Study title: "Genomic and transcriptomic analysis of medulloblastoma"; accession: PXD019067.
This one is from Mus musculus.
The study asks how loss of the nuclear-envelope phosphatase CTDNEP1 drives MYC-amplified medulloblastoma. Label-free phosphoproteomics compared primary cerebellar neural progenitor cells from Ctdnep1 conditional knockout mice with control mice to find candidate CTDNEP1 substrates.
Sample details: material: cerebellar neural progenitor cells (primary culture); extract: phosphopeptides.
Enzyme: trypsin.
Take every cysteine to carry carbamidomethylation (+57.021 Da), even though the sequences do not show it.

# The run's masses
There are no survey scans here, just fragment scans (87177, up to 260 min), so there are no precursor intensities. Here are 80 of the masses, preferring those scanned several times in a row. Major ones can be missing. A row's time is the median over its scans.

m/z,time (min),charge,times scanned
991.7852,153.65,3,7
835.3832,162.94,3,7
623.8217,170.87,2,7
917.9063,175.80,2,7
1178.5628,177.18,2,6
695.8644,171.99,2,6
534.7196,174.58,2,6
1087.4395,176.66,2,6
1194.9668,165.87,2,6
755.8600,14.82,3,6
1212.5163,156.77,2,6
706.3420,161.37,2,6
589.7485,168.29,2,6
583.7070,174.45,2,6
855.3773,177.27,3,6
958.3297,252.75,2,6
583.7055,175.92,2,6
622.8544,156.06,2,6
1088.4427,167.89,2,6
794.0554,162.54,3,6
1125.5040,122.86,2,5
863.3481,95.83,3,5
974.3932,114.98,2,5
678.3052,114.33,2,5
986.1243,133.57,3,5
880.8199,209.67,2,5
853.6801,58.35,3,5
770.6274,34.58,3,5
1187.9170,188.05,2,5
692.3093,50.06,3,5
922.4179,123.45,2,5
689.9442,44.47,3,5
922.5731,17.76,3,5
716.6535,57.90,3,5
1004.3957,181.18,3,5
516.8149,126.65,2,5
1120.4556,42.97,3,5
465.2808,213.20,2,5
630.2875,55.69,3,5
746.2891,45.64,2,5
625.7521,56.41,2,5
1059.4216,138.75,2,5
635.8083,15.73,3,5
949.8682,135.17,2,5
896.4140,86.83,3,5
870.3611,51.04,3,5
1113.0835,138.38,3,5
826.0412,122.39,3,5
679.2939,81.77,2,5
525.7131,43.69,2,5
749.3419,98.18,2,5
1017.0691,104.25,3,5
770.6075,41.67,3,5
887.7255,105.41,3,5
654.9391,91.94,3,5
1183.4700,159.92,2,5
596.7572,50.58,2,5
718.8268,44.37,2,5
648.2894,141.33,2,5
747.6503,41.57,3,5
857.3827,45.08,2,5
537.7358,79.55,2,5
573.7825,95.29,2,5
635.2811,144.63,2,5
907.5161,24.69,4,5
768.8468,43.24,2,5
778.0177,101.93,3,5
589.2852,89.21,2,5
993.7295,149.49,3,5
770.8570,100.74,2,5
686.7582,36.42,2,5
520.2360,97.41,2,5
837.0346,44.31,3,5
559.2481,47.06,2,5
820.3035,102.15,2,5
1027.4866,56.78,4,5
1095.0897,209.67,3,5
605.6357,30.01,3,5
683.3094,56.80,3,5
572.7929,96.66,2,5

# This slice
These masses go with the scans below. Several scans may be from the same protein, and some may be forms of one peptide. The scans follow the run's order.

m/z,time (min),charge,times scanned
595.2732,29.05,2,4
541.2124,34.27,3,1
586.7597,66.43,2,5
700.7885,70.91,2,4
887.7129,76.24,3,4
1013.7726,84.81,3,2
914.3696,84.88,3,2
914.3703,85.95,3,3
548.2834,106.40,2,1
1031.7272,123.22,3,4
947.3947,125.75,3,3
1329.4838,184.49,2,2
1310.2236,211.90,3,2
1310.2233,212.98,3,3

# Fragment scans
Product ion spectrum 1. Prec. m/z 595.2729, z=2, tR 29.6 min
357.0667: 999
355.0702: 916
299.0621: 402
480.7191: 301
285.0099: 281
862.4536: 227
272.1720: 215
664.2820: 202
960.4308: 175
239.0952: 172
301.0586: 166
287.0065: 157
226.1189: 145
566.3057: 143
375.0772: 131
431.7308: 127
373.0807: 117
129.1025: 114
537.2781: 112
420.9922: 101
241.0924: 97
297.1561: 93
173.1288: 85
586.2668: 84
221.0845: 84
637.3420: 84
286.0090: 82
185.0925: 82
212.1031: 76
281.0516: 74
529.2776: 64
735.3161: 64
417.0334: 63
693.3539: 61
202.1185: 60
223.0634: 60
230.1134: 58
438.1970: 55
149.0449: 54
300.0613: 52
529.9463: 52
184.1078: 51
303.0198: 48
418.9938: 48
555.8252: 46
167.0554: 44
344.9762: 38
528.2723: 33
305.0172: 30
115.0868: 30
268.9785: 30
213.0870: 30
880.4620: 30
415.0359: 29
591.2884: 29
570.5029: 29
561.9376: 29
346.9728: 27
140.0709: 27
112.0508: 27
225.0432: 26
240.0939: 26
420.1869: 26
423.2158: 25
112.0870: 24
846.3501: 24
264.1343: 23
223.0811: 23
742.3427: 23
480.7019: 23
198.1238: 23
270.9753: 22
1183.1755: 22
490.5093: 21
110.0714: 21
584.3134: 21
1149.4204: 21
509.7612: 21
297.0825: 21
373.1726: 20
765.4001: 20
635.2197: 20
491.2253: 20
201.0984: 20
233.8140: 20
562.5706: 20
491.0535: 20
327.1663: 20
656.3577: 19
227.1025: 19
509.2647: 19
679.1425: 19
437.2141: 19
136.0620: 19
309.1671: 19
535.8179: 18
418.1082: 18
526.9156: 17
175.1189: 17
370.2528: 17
Top candidate: QTPQAPQS(+79.97)PR (99%)
Explained peaks: 175.1189: y1; 272.1720: y2; 664.2820: y5; 735.3161: y6; 960.4308: y8; 480.7191: y8++; 230.1134: b2; 327.1663: b3; 566.3057: y5-H3PO4; 637.3420: y6-H3PO4; 765.4001: y7-H3PO4; 846.3501: y7-NH3; 862.4536: y8-H3PO4; 431.7308: y8-H3PO4++; 212.1031: b2-H2O; 213.0870: b2-NH3; 437.2141: b4-H2O; 438.1970: b4-NH3; 202.1185: a2; 586.2668: prec-H2O++; 297.1561: int. PQA; 112.0870: imm(R-NH3)

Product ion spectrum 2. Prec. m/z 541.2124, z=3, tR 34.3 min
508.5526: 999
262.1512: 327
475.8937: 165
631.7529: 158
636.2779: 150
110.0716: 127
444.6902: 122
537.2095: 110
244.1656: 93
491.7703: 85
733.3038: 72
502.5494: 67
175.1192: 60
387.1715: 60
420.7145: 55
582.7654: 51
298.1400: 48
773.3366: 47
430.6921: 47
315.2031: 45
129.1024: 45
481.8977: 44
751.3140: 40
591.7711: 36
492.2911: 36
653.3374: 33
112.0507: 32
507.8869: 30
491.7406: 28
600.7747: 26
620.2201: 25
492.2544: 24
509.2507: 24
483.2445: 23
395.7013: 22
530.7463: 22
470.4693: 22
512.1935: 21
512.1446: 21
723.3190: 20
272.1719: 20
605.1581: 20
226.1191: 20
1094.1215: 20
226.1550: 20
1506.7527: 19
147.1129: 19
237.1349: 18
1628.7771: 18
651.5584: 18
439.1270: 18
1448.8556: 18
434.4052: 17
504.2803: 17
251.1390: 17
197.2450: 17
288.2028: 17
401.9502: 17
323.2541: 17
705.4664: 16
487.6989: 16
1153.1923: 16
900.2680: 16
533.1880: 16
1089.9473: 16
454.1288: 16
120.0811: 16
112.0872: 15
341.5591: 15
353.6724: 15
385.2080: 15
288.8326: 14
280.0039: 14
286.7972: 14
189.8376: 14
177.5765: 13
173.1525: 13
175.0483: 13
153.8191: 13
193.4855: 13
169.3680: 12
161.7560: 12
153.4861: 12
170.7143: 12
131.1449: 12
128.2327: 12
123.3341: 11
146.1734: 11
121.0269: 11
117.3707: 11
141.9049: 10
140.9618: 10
Top candidate: S(+79.97)RS(+79.97)ASSLHVCDSR (80%) / S(+79.97)RSAS(+79.97)SLHVCDSR (10%) / S(+79.97)RSASS(+79.97)LHVCDSR (5%)
Too few site-determining ions to place the modification firmly.
Explained peaks, taking the likeliest candidate: 175.1192: y1; 262.1512: y2; 537.2095: y4; 636.2779: y5; 773.3366: y6; 387.1715: y6++; 530.7463: y9++; 600.7747: y11-H3PO4++; 751.3140: b7-H3PO4; 444.6902: b8-H3PO4++; 631.7529: b11-H3PO4++; 508.5526: prec-H3PO4+++; 237.1349: int. HV; 512.1935: int. HVCD; 110.0716: imm(H); 112.0872: imm(R-NH3)

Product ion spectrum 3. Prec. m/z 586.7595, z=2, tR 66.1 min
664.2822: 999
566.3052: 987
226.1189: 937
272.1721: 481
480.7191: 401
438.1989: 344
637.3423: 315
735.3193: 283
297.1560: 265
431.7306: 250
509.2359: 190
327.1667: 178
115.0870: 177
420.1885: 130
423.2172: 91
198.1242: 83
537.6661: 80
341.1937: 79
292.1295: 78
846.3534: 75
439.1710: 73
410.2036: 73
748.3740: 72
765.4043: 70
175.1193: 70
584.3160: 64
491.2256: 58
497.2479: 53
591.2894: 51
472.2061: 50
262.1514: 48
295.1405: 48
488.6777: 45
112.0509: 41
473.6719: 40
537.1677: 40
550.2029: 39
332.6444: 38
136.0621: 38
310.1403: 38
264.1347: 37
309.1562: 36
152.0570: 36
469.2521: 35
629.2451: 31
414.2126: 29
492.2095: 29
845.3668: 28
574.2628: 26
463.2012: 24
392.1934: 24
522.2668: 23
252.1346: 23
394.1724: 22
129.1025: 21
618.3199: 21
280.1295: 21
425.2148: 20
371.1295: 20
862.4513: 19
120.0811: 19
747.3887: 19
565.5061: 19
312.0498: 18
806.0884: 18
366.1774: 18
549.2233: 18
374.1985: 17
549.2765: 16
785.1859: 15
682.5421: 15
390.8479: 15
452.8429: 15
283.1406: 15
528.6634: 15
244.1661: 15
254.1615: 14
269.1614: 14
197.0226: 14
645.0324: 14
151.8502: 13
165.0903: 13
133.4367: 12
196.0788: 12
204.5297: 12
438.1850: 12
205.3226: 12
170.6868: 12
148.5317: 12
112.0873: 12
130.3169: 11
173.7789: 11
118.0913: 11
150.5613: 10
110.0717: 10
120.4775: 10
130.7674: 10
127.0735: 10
Against scan 1, this peptide measures about 17.03 Da lighter. Recurring here: scan 1's y1, y2, y5, y6 and y8++. Shifted by that mass: that scan's b3 to 310.1403.
Top candidate: (-17.03)-QTPQAPQS(+79.97)PR (99%)
Explained peaks: 175.1193: y1; 272.1721: y2; 439.1710: y3; 664.2822: y5; 332.6444: y5++; 735.3193: y6; 480.7191: y8++; 310.1403: b3; 438.1989: b4; 509.2359: b5; 254.1615: y2-H2O; 341.1937: y3-H3PO4; 469.2521: y4-H3PO4; 549.2233: y4-H2O; 550.2029: y4-NH3; 566.3052: y5-H3PO4; 637.3423: y6-H3PO4; 765.4043: y7-H3PO4; 845.3668: y7-H2O; 846.3534: y7-NH3; 862.4513: y8-H3PO4; 431.7306: y8-H3PO4++; 472.2061: y8-NH3++; 292.1295: b3-H2O; 420.1885: b4-H2O; 491.2256: b5-H2O; 492.2095: b5-NH3; 410.2036: a4; 198.1242: int. PQ-CO; 226.1189: int. PQ; 297.1560: int. PQA; 309.1562: int. TPQ-H2O; 327.1667: int. TPQ; 425.2148: int. QAPQ; 522.2668: int. PQAPQ; 112.0873: imm(R-NH3)

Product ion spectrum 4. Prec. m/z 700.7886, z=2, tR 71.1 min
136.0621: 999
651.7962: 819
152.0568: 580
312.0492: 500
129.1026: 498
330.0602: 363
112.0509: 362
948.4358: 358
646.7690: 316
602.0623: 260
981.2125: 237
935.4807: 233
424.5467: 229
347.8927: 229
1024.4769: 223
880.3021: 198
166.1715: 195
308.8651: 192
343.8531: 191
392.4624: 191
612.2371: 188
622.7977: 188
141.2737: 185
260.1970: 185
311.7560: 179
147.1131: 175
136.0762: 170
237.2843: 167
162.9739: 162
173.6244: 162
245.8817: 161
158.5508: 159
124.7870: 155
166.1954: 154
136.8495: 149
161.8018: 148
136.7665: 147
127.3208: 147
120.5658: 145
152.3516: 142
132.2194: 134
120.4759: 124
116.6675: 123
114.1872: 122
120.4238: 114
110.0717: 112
Top candidate: not identified

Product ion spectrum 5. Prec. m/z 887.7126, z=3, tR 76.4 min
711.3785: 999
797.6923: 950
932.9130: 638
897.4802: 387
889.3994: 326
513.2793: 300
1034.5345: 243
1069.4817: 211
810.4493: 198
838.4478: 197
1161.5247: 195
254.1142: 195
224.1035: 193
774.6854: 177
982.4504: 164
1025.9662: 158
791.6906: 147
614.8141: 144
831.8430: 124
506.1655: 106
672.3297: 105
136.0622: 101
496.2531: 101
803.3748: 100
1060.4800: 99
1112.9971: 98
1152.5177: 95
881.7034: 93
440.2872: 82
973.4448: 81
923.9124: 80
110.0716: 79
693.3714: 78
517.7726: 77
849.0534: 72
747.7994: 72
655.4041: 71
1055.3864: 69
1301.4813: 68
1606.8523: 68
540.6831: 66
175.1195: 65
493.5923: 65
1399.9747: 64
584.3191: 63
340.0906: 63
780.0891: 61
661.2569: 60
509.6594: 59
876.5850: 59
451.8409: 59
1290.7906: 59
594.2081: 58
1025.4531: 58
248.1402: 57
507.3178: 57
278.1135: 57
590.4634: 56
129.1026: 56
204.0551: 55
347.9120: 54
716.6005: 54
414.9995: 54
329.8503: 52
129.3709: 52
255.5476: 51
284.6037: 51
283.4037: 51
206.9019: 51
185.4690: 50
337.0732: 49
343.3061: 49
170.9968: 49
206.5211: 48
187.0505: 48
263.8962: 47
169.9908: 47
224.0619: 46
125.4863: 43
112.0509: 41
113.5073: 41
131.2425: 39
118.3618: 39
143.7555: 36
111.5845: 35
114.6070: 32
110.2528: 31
Top candidate: ATS(+79.97)PSSSVSGDFDDGHHSVPTPGPSR (80%) / AT(+79.97)SPSSSVSGDFDDGHHSVPTPGPSR (20%)
Too few site-determining ions to place the modification firmly.
Explained peaks, taking the likeliest candidate: 175.1195: y1; 513.2793: y5; 711.3785: y7; 810.4493: y8; 897.4802: y9; 1034.5345: y10; 517.7726: y10++; 614.8141: y12++; 672.3297: y13++; 803.3748: y15++; 889.3994: y17++; 932.9130: y18++; 982.4504: y19++; 1025.9662: y20++; 1069.4817: y21++; 1112.9971: y22++; 1161.5247: y23++; 774.6854: y23+++; 340.0906: b3; 496.2531: y5-NH3; 248.1402: y5-H2O++; 693.3714: y7-H2O; 923.9124: y18-H2O++; 973.4448: y19-H2O++; 1060.4800: y21-H2O++; 1152.5177: y23-H2O++; 506.1655: b5-H2O; 881.7034: prec-H2O+++; 110.0716: imm(H)

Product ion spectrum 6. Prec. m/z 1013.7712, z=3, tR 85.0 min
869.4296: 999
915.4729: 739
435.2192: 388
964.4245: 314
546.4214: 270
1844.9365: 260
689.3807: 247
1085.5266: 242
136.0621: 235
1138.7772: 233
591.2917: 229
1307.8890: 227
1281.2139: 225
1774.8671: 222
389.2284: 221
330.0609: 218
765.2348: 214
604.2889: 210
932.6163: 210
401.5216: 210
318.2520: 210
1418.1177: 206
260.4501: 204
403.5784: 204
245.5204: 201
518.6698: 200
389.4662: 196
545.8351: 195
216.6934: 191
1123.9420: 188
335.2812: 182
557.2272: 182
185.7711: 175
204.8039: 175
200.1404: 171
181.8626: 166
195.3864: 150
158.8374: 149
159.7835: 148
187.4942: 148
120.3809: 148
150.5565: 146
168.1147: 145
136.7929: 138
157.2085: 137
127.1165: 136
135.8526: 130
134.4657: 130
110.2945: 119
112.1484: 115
Top candidate: AKDQPDGTSLS(+79.97)PAQS(+79.97)PSQSQPPAACTPR (20%) / AKDQPDGTSLS(+79.97)PAQSPS(+79.97)QSQPPAACTPR (5%) / AKDQPDGTSLS(+79.97)PAQSPSQS(+79.97)QPPAACTPR (5%)
Too few site-determining ions to place the modification firmly.
Explained peaks, taking the likeliest candidate: 604.2889: y5; 869.4296: y8; 435.2192: y8++; 200.1404: b2

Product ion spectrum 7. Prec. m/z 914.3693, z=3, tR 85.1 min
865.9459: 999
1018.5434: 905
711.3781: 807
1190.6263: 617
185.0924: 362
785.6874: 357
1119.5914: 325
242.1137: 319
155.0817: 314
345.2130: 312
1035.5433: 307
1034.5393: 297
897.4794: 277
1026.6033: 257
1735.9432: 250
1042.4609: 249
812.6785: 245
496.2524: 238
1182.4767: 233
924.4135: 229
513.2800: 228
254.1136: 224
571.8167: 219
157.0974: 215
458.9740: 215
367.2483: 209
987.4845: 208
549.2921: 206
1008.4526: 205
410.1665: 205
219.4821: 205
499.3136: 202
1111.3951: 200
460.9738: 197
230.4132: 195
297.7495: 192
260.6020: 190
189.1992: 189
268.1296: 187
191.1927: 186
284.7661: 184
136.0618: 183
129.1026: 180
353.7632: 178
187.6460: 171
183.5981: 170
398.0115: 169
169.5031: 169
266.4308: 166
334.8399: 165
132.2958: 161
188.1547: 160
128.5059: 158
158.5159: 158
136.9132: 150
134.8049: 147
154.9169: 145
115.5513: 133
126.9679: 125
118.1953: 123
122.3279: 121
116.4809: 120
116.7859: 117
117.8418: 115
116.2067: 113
Top candidate: ATS(+79.97)PSSS(+79.97)VSGDFDDGHHSVPTPGPSR (10%) / ATS(+79.97)PS(+79.97)SSVSGDFDDGHHSVPTPGPSR (10%) / ATS(+79.97)PSS(+79.97)SVSGDFDDGHHSVPTPGPSR (5%) / ATS(+79.97)PSSSVS(+79.97)GDFDDGHHSVPTPGPSR (5%)
Too few site-determining ions to place the modification firmly.
Explained peaks, taking the likeliest candidate: 513.2800: y5; 711.3781: y7; 897.4794: y9; 1034.5393: y10; 496.2524: y5-NH3; 924.4135: y18-NH3++; 155.0817: b2-H2O; 242.1137: b3-H3PO4; 1035.5433: y10 isotope

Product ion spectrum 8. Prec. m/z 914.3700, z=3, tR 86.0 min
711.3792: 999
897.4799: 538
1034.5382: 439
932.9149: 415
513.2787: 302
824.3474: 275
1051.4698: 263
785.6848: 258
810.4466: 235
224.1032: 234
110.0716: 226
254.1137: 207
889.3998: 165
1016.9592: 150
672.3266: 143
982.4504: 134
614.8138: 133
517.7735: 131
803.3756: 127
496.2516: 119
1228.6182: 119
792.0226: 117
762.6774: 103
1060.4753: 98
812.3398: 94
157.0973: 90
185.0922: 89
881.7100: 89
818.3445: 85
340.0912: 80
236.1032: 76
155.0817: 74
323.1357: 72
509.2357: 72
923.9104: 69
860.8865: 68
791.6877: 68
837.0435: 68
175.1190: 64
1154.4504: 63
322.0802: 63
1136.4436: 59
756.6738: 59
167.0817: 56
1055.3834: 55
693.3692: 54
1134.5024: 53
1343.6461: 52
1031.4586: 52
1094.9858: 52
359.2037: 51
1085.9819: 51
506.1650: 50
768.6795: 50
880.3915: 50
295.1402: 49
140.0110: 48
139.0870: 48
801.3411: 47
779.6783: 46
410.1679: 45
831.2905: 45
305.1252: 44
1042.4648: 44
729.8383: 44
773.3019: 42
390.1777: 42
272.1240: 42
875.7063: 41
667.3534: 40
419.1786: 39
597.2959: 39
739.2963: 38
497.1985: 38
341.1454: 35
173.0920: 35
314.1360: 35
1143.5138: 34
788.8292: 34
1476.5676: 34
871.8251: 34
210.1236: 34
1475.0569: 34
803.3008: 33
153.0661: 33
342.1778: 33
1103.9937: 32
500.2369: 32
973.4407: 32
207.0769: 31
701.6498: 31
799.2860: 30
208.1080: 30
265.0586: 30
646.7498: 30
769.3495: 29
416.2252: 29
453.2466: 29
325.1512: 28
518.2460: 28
Top candidate: ATS(+79.97)PSSS(+79.97)VSGDFDDGHHSVPTPGPSR (80%) / ATS(+79.97)PSSSVS(+79.97)GDFDDGHHSVPTPGPSR (5%)
Too few site-determining ions to place the modification firmly.
Explained peaks, taking the likeliest candidate: 175.1190: y1; 359.2037: y3; 416.2252: y4; 513.2787: y5; 711.3792: y7; 810.4466: y8; 897.4799: y9; 1034.5382: y10; 517.7735: y10++; 1228.6182: y12; 614.8138: y12++; 1343.6461: y13; 672.3266: y13++; 729.8383: y14++; 803.3756: y15++; 860.8865: y16++; 889.3998: y17++; 932.9149: y18++; 982.4504: y19++; 801.3411: y23+++; 173.0920: b2; 340.0912: b3; 342.1778: y3-NH3; 496.2516: y5-NH3; 597.2959: y6-NH3; 693.3692: y7-H2O; 880.3915: y17-H2O++; 923.9104: y18-H2O++; 973.4407: y19-H2O++; 1016.9592: y20-H3PO4++; 1060.4753: y21-H3PO4++; 1103.9937: y22-H3PO4++; 155.0817: b2-H2O; 322.0802: b3-H2O; 506.1650: b5-H2O; 1055.3834: b20-H2O++; 881.7100: prec-H3PO4+++; 157.0973: int. PS-CO; 167.0817: int. PS-H2O; 185.0922: int. PS; 254.1137: int. PSS-H2O; 265.0586: int. S(+79.97)P; 272.1240: int. PSS; 419.1786: int. GHHS; 110.0716: imm(H)

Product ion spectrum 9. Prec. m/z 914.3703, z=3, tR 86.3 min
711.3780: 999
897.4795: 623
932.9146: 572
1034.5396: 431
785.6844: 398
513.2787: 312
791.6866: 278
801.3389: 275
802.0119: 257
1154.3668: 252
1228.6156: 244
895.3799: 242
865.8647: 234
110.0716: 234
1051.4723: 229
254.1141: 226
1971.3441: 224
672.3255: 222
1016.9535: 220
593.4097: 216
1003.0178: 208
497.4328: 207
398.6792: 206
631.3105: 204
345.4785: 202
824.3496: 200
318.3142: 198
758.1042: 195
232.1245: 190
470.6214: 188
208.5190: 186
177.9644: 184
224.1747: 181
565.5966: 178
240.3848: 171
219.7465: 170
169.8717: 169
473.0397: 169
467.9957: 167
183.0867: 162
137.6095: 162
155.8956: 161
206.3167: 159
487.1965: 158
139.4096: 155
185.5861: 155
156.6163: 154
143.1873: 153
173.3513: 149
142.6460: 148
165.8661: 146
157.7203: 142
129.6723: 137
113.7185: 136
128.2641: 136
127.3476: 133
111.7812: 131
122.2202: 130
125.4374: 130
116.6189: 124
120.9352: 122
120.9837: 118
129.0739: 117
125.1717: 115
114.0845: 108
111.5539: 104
Top candidate: ATS(+79.97)PSSS(+79.97)VSGDFDDGHHSVPTPGPSR (35%) / ATS(+79.97)PS(+79.97)SSVSGDFDDGHHSVPTPGPSR (10%) / AT(+79.97)S(+79.97)PSSSVSGDFDDGHHSVPTPGPSR (10%) / ATS(+79.97)PSS(+79.97)SVSGDFDDGHHSVPTPGPSR (10%)
Too few site-determining ions to place the modification firmly.
Explained peaks, taking the likeliest candidate: 513.2787: y5; 711.3780: y7; 897.4795: y9; 1034.5396: y10; 1228.6156: y12; 672.3255: y13++; 932.9146: y18++; 801.3389: y23+++; 1016.9535: y20-H3PO4++; 110.0716: imm(H)

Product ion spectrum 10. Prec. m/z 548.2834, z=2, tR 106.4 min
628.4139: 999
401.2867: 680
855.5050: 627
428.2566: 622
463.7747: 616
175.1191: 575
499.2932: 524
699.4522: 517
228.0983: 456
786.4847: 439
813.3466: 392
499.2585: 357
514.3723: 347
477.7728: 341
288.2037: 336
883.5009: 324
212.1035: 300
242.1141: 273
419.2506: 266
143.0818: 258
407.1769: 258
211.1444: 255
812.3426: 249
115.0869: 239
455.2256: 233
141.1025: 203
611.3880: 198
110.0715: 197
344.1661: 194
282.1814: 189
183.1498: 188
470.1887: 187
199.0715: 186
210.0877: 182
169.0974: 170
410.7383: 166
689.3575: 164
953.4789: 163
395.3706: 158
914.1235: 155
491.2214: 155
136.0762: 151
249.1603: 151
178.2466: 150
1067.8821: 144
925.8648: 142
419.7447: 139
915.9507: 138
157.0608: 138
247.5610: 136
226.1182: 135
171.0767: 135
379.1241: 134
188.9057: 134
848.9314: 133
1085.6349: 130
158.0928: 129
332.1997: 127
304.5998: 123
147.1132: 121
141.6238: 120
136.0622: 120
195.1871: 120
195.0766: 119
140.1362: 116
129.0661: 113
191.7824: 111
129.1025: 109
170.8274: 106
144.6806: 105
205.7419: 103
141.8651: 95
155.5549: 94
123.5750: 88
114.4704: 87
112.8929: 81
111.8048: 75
Top candidate: AAS(+79.97)SANLLLR (98%)
Explained peaks: 175.1191: y1; 288.2037: y2; 401.2867: y3; 514.3723: y4; 628.4139: y5; 699.4522: y6; 786.4847: y7; 953.4789: y8; 143.0818: b2; 158.0928: y1-NH3; 611.3880: y5-NH3; 855.5050: y8-H3PO4; 428.2566: y8-H3PO4++; 463.7747: y9-H3PO4++; 212.1035: b3-H3PO4; 115.0869: a2; 499.2932: prec-H3PO4++

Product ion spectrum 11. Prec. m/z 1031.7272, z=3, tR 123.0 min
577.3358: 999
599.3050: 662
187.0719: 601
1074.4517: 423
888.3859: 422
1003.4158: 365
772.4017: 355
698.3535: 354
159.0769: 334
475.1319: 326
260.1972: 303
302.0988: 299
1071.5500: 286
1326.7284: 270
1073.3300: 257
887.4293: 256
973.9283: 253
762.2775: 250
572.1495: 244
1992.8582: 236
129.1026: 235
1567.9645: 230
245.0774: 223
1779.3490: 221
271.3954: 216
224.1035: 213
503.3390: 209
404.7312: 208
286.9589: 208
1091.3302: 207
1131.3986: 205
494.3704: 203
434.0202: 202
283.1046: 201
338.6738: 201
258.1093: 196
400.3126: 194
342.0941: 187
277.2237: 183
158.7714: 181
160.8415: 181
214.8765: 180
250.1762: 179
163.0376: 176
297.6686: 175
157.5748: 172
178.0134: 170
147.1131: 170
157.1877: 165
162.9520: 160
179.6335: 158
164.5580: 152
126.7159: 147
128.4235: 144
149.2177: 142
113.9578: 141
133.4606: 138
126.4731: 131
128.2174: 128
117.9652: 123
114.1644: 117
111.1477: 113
Top candidate: GEADDEDDDEDGQDNQGTLADGSS(+79.97)PGYLK (80%) / GEADDEDDDEDGQDNQGTLADGS(+79.97)SPGYLK (10%)
Too few site-determining ions to place the modification firmly.
Explained peaks, taking the likeliest candidate: 147.1131: y1; 260.1972: y2; 577.3358: y5; 888.3859: y8; 1003.4158: y9; 1074.4517: y10; 187.0719: b2; 258.1093: b3; 1091.3302: b10; 129.1026: y1-H2O; 1073.3300: b10-H2O; 159.0769: a2; 302.0988: int. ADD; 475.1319: int. DDED

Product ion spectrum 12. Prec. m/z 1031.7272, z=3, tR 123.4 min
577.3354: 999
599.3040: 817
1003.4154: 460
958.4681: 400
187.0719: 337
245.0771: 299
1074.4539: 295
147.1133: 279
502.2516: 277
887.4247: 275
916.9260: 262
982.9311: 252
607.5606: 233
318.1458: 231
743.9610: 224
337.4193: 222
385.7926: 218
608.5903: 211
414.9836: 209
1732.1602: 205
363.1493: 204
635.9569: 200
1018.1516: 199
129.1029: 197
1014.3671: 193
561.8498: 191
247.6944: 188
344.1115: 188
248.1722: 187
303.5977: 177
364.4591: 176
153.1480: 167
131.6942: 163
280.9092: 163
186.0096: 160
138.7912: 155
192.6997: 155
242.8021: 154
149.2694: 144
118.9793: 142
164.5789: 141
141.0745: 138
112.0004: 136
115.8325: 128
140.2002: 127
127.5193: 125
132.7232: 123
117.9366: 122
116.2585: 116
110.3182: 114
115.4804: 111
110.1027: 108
Top candidate: GEADDEDDDEDGQDNQGTLADGSS(+79.97)PGYLK (45%) / GEADDEDDDEDGQDNQGTLADGS(+79.97)SPGYLK (10%)
Too few site-determining ions to place the modification firmly.
Explained peaks, taking the likeliest candidate: 147.1133: y1; 577.3354: y5; 1003.4154: y9; 1074.4539: y10; 187.0719: b2; 129.1029: y1-H2O; 318.1458: int. PGY

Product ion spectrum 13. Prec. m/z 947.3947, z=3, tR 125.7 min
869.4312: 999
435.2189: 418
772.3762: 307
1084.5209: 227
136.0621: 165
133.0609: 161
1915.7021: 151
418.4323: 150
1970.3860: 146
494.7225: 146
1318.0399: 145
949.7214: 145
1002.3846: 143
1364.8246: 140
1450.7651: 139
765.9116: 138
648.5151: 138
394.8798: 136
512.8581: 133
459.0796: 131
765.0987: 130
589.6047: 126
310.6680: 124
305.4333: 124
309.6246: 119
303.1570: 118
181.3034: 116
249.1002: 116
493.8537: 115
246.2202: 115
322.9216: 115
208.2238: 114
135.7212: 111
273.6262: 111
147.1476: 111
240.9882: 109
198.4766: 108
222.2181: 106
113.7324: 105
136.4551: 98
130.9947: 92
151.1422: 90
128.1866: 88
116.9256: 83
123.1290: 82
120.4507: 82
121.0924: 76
Top candidate: DQPDGTSLS(+79.97)PAQS(+79.97)PSQSQPPAACTPR (25%) / DQPDGTS(+79.97)LSPAQS(+79.97)PSQSQPPAACTPR (5%) / DQPDGTS(+79.97)LS(+79.97)PAQSPSQSQPPAACTPR (5%) / DQPDGTSLS(+79.97)PAQSPS(+79.97)QSQPPAACTPR (5%)
Too few site-determining ions to place the modification firmly.
Explained peaks, taking the likeliest candidate: 772.3762: y7; 869.4312: y8; 435.2189: y8++; 1084.5209: y10

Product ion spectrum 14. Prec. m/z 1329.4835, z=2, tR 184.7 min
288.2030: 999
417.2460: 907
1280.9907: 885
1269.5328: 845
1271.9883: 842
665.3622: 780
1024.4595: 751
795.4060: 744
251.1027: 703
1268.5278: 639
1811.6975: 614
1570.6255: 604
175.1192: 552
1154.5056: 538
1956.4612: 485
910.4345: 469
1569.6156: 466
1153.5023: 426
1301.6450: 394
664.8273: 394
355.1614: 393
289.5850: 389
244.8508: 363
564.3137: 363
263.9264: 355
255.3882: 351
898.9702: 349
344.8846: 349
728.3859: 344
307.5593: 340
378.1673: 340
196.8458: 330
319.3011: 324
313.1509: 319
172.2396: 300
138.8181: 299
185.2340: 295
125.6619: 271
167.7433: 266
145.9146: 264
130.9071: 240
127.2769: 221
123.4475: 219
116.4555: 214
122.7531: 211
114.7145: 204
Top candidate: DYGDGELS(+79.97)GDGDEDEDDETFELR (80%) / DY(+79.97)GDGELSGDGDEDEDDETFELR (10%)
Too few site-determining ions to place the modification firmly.
Explained peaks, taking the likeliest candidate: 175.1192: y1; 288.2030: y2; 417.2460: y3; 564.3137: y4; 665.3622: y5; 1024.4595: y8; 1153.5023: y9; 1268.5278: y10; 1569.6156: y13; 251.1027: a2; 378.1673: int. ETF; 1154.5056: y9 isotope; 1269.5328: y10 isotope; 1570.6255: y13 isotope

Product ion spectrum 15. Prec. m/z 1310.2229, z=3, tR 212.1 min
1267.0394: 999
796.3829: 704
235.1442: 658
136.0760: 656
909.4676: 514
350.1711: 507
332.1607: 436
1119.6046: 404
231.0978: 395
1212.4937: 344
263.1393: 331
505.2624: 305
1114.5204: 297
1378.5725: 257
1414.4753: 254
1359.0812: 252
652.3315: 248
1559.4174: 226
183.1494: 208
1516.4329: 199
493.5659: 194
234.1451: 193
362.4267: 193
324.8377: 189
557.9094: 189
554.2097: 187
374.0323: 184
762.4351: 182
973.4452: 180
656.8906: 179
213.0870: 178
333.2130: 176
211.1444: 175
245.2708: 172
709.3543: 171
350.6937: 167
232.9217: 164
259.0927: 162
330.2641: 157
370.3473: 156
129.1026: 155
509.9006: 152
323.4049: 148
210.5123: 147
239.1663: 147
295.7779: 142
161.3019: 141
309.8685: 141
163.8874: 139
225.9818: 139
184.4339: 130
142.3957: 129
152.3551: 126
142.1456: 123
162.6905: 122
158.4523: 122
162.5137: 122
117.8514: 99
Top candidate: LPQS(+79.97)GSQSSM(+15.99)IPSPPEDDEEEDNDEPLLSGFGDVSK (25%) / LPQSGSQSS(+79.97)M(+15.99)IPSPPEDDEEEDNDEPLLSGFGDVSK (20%) / LPQSGS(+79.97)QSSM(+15.99)IPSPPEDDEEEDNDEPLLSGFGDVSK (20%) / LPQSGSQS(+79.97)SM(+15.99)IPSPPEDDEEEDNDEPLLSGFGDVSK (20%)
Too few site-determining ions to place the modification firmly.
Explained peaks, taking the likeliest candidate: 234.1451: y2; 333.2130: y3; 505.2624: y5; 652.3315: y6; 709.3543: y7; 796.3829: y8; 909.4676: y9; 1119.6046: y11; 1267.0394: y23++; 1359.0812: y25++; 211.1444: b2; 1212.4937: b11; 129.1026: y1-H2O; 1114.5204: b11-H3PO4; 1378.5725: b13-H2O; 183.1494: a2; 554.2097: int. PPEDD

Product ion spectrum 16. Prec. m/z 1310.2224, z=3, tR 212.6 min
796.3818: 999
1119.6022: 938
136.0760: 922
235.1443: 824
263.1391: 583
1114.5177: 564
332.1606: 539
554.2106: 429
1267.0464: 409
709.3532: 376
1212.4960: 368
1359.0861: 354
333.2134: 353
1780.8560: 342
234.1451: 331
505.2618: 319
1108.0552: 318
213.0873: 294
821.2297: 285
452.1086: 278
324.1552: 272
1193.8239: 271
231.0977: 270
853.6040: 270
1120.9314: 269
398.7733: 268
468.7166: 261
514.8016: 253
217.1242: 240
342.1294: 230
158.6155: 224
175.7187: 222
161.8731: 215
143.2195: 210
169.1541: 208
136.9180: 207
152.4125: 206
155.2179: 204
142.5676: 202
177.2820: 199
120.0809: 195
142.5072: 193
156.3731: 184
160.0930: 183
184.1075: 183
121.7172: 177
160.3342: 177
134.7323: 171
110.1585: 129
Top candidate: LPQSGSQSS(+79.97)M(+15.99)IPSPPEDDEEEDNDEPLLSGFGDVSK (15%) / LPQSGSQS(+79.97)SM(+15.99)IPSPPEDDEEEDNDEPLLSGFGDVSK (15%) / LPQSGS(+79.97)QSSM(+15.99)IPSPPEDDEEEDNDEPLLSGFGDVSK (15%) / LPQS(+79.97)GSQSSM(+15.99)IPSPPEDDEEEDNDEPLLSGFGDVSK (15%)
Too few site-determining ions to place the modification firmly.
Explained peaks, taking the likeliest candidate: 234.1451: y2; 333.2134: y3; 505.2618: y5; 709.3532: y7; 796.3818: y8; 1119.6022: y11; 1267.0464: y23++; 1359.0861: y25++; 1212.4960: b11; 1114.5177: b11-H3PO4; 324.1552: int. PPE; 342.1294: int. PED; 554.2106: int. PPEDD; 120.0809: imm(F)

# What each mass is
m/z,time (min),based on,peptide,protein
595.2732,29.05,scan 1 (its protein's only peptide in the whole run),QTPQAPQS(+79.97)PR,Tpr (rests on one peptide)
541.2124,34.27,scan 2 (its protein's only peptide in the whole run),S(+79.97)RS(+79.97)ASSLHVCDSR (site uncertain),Srsf11 (rests on one peptide)
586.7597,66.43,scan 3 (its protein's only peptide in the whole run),(-17.03)-QTPQAPQS(+79.97)PR,Tpr (rests on one peptide)
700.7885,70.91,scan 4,unlabelled,-
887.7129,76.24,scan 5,ATS(+79.97)PSSSVSGDFDDGHHSVPTPGPSR (site uncertain),Pbrm1
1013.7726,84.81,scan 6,AKDQPDGTSLS(+79.97)PAQS(+79.97)PSQSQPPAACTPR (only a guess),"Mprip, if the peptide is right"
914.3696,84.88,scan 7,ATS(+79.97)PSSS(+79.97)VSGDFDDGHHSVPTPGPSR (only a guess),"Pbrm1, if the peptide is right"
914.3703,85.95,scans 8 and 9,ATS(+79.97)PSSS(+79.97)VSGDFDDGHHSVPTPGPSR (site uncertain),Pbrm1
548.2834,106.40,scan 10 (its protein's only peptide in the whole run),AAS(+79.97)SANLLLR,Eml3 (rests on one peptide)
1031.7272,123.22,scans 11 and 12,GEADDEDDDEDGQDNQGTLADGSS(+79.97)PGYLK (site uncertain),Pbrm1
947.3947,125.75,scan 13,DQPDGTSLS(+79.97)PAQS(+79.97)PSQSQPPAACTPR (only a guess),"Mprip, if the peptide is right"
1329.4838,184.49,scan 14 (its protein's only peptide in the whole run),DYGDGELS(+79.97)GDGDEDEDDETFELR (site uncertain),Plekhh3 (rests on one peptide)
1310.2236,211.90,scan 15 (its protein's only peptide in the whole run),LPQS(+79.97)GSQSSM(+15.99)IPSPPEDDEEEDNDEPLLSGFGDVSK (site uncertain),Rabgap1 (rests on one peptide)
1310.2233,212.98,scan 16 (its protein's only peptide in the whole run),LPQSGSQSS(+79.97)M(+15.99)IPSPPEDDEEEDNDEPLLSGFGDVSK (only a guess),"Rabgap1, if the peptide is right (rests on one peptide)"

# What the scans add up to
- Scans 5, 8 and 11: 2 peptides of Protein polybromo-1 (Pbrm1, Q8BSQ9). These scans cover residues 8-33 and 155-183 of its 1634 residues. Scans 7, 9 and 12 may belong here too.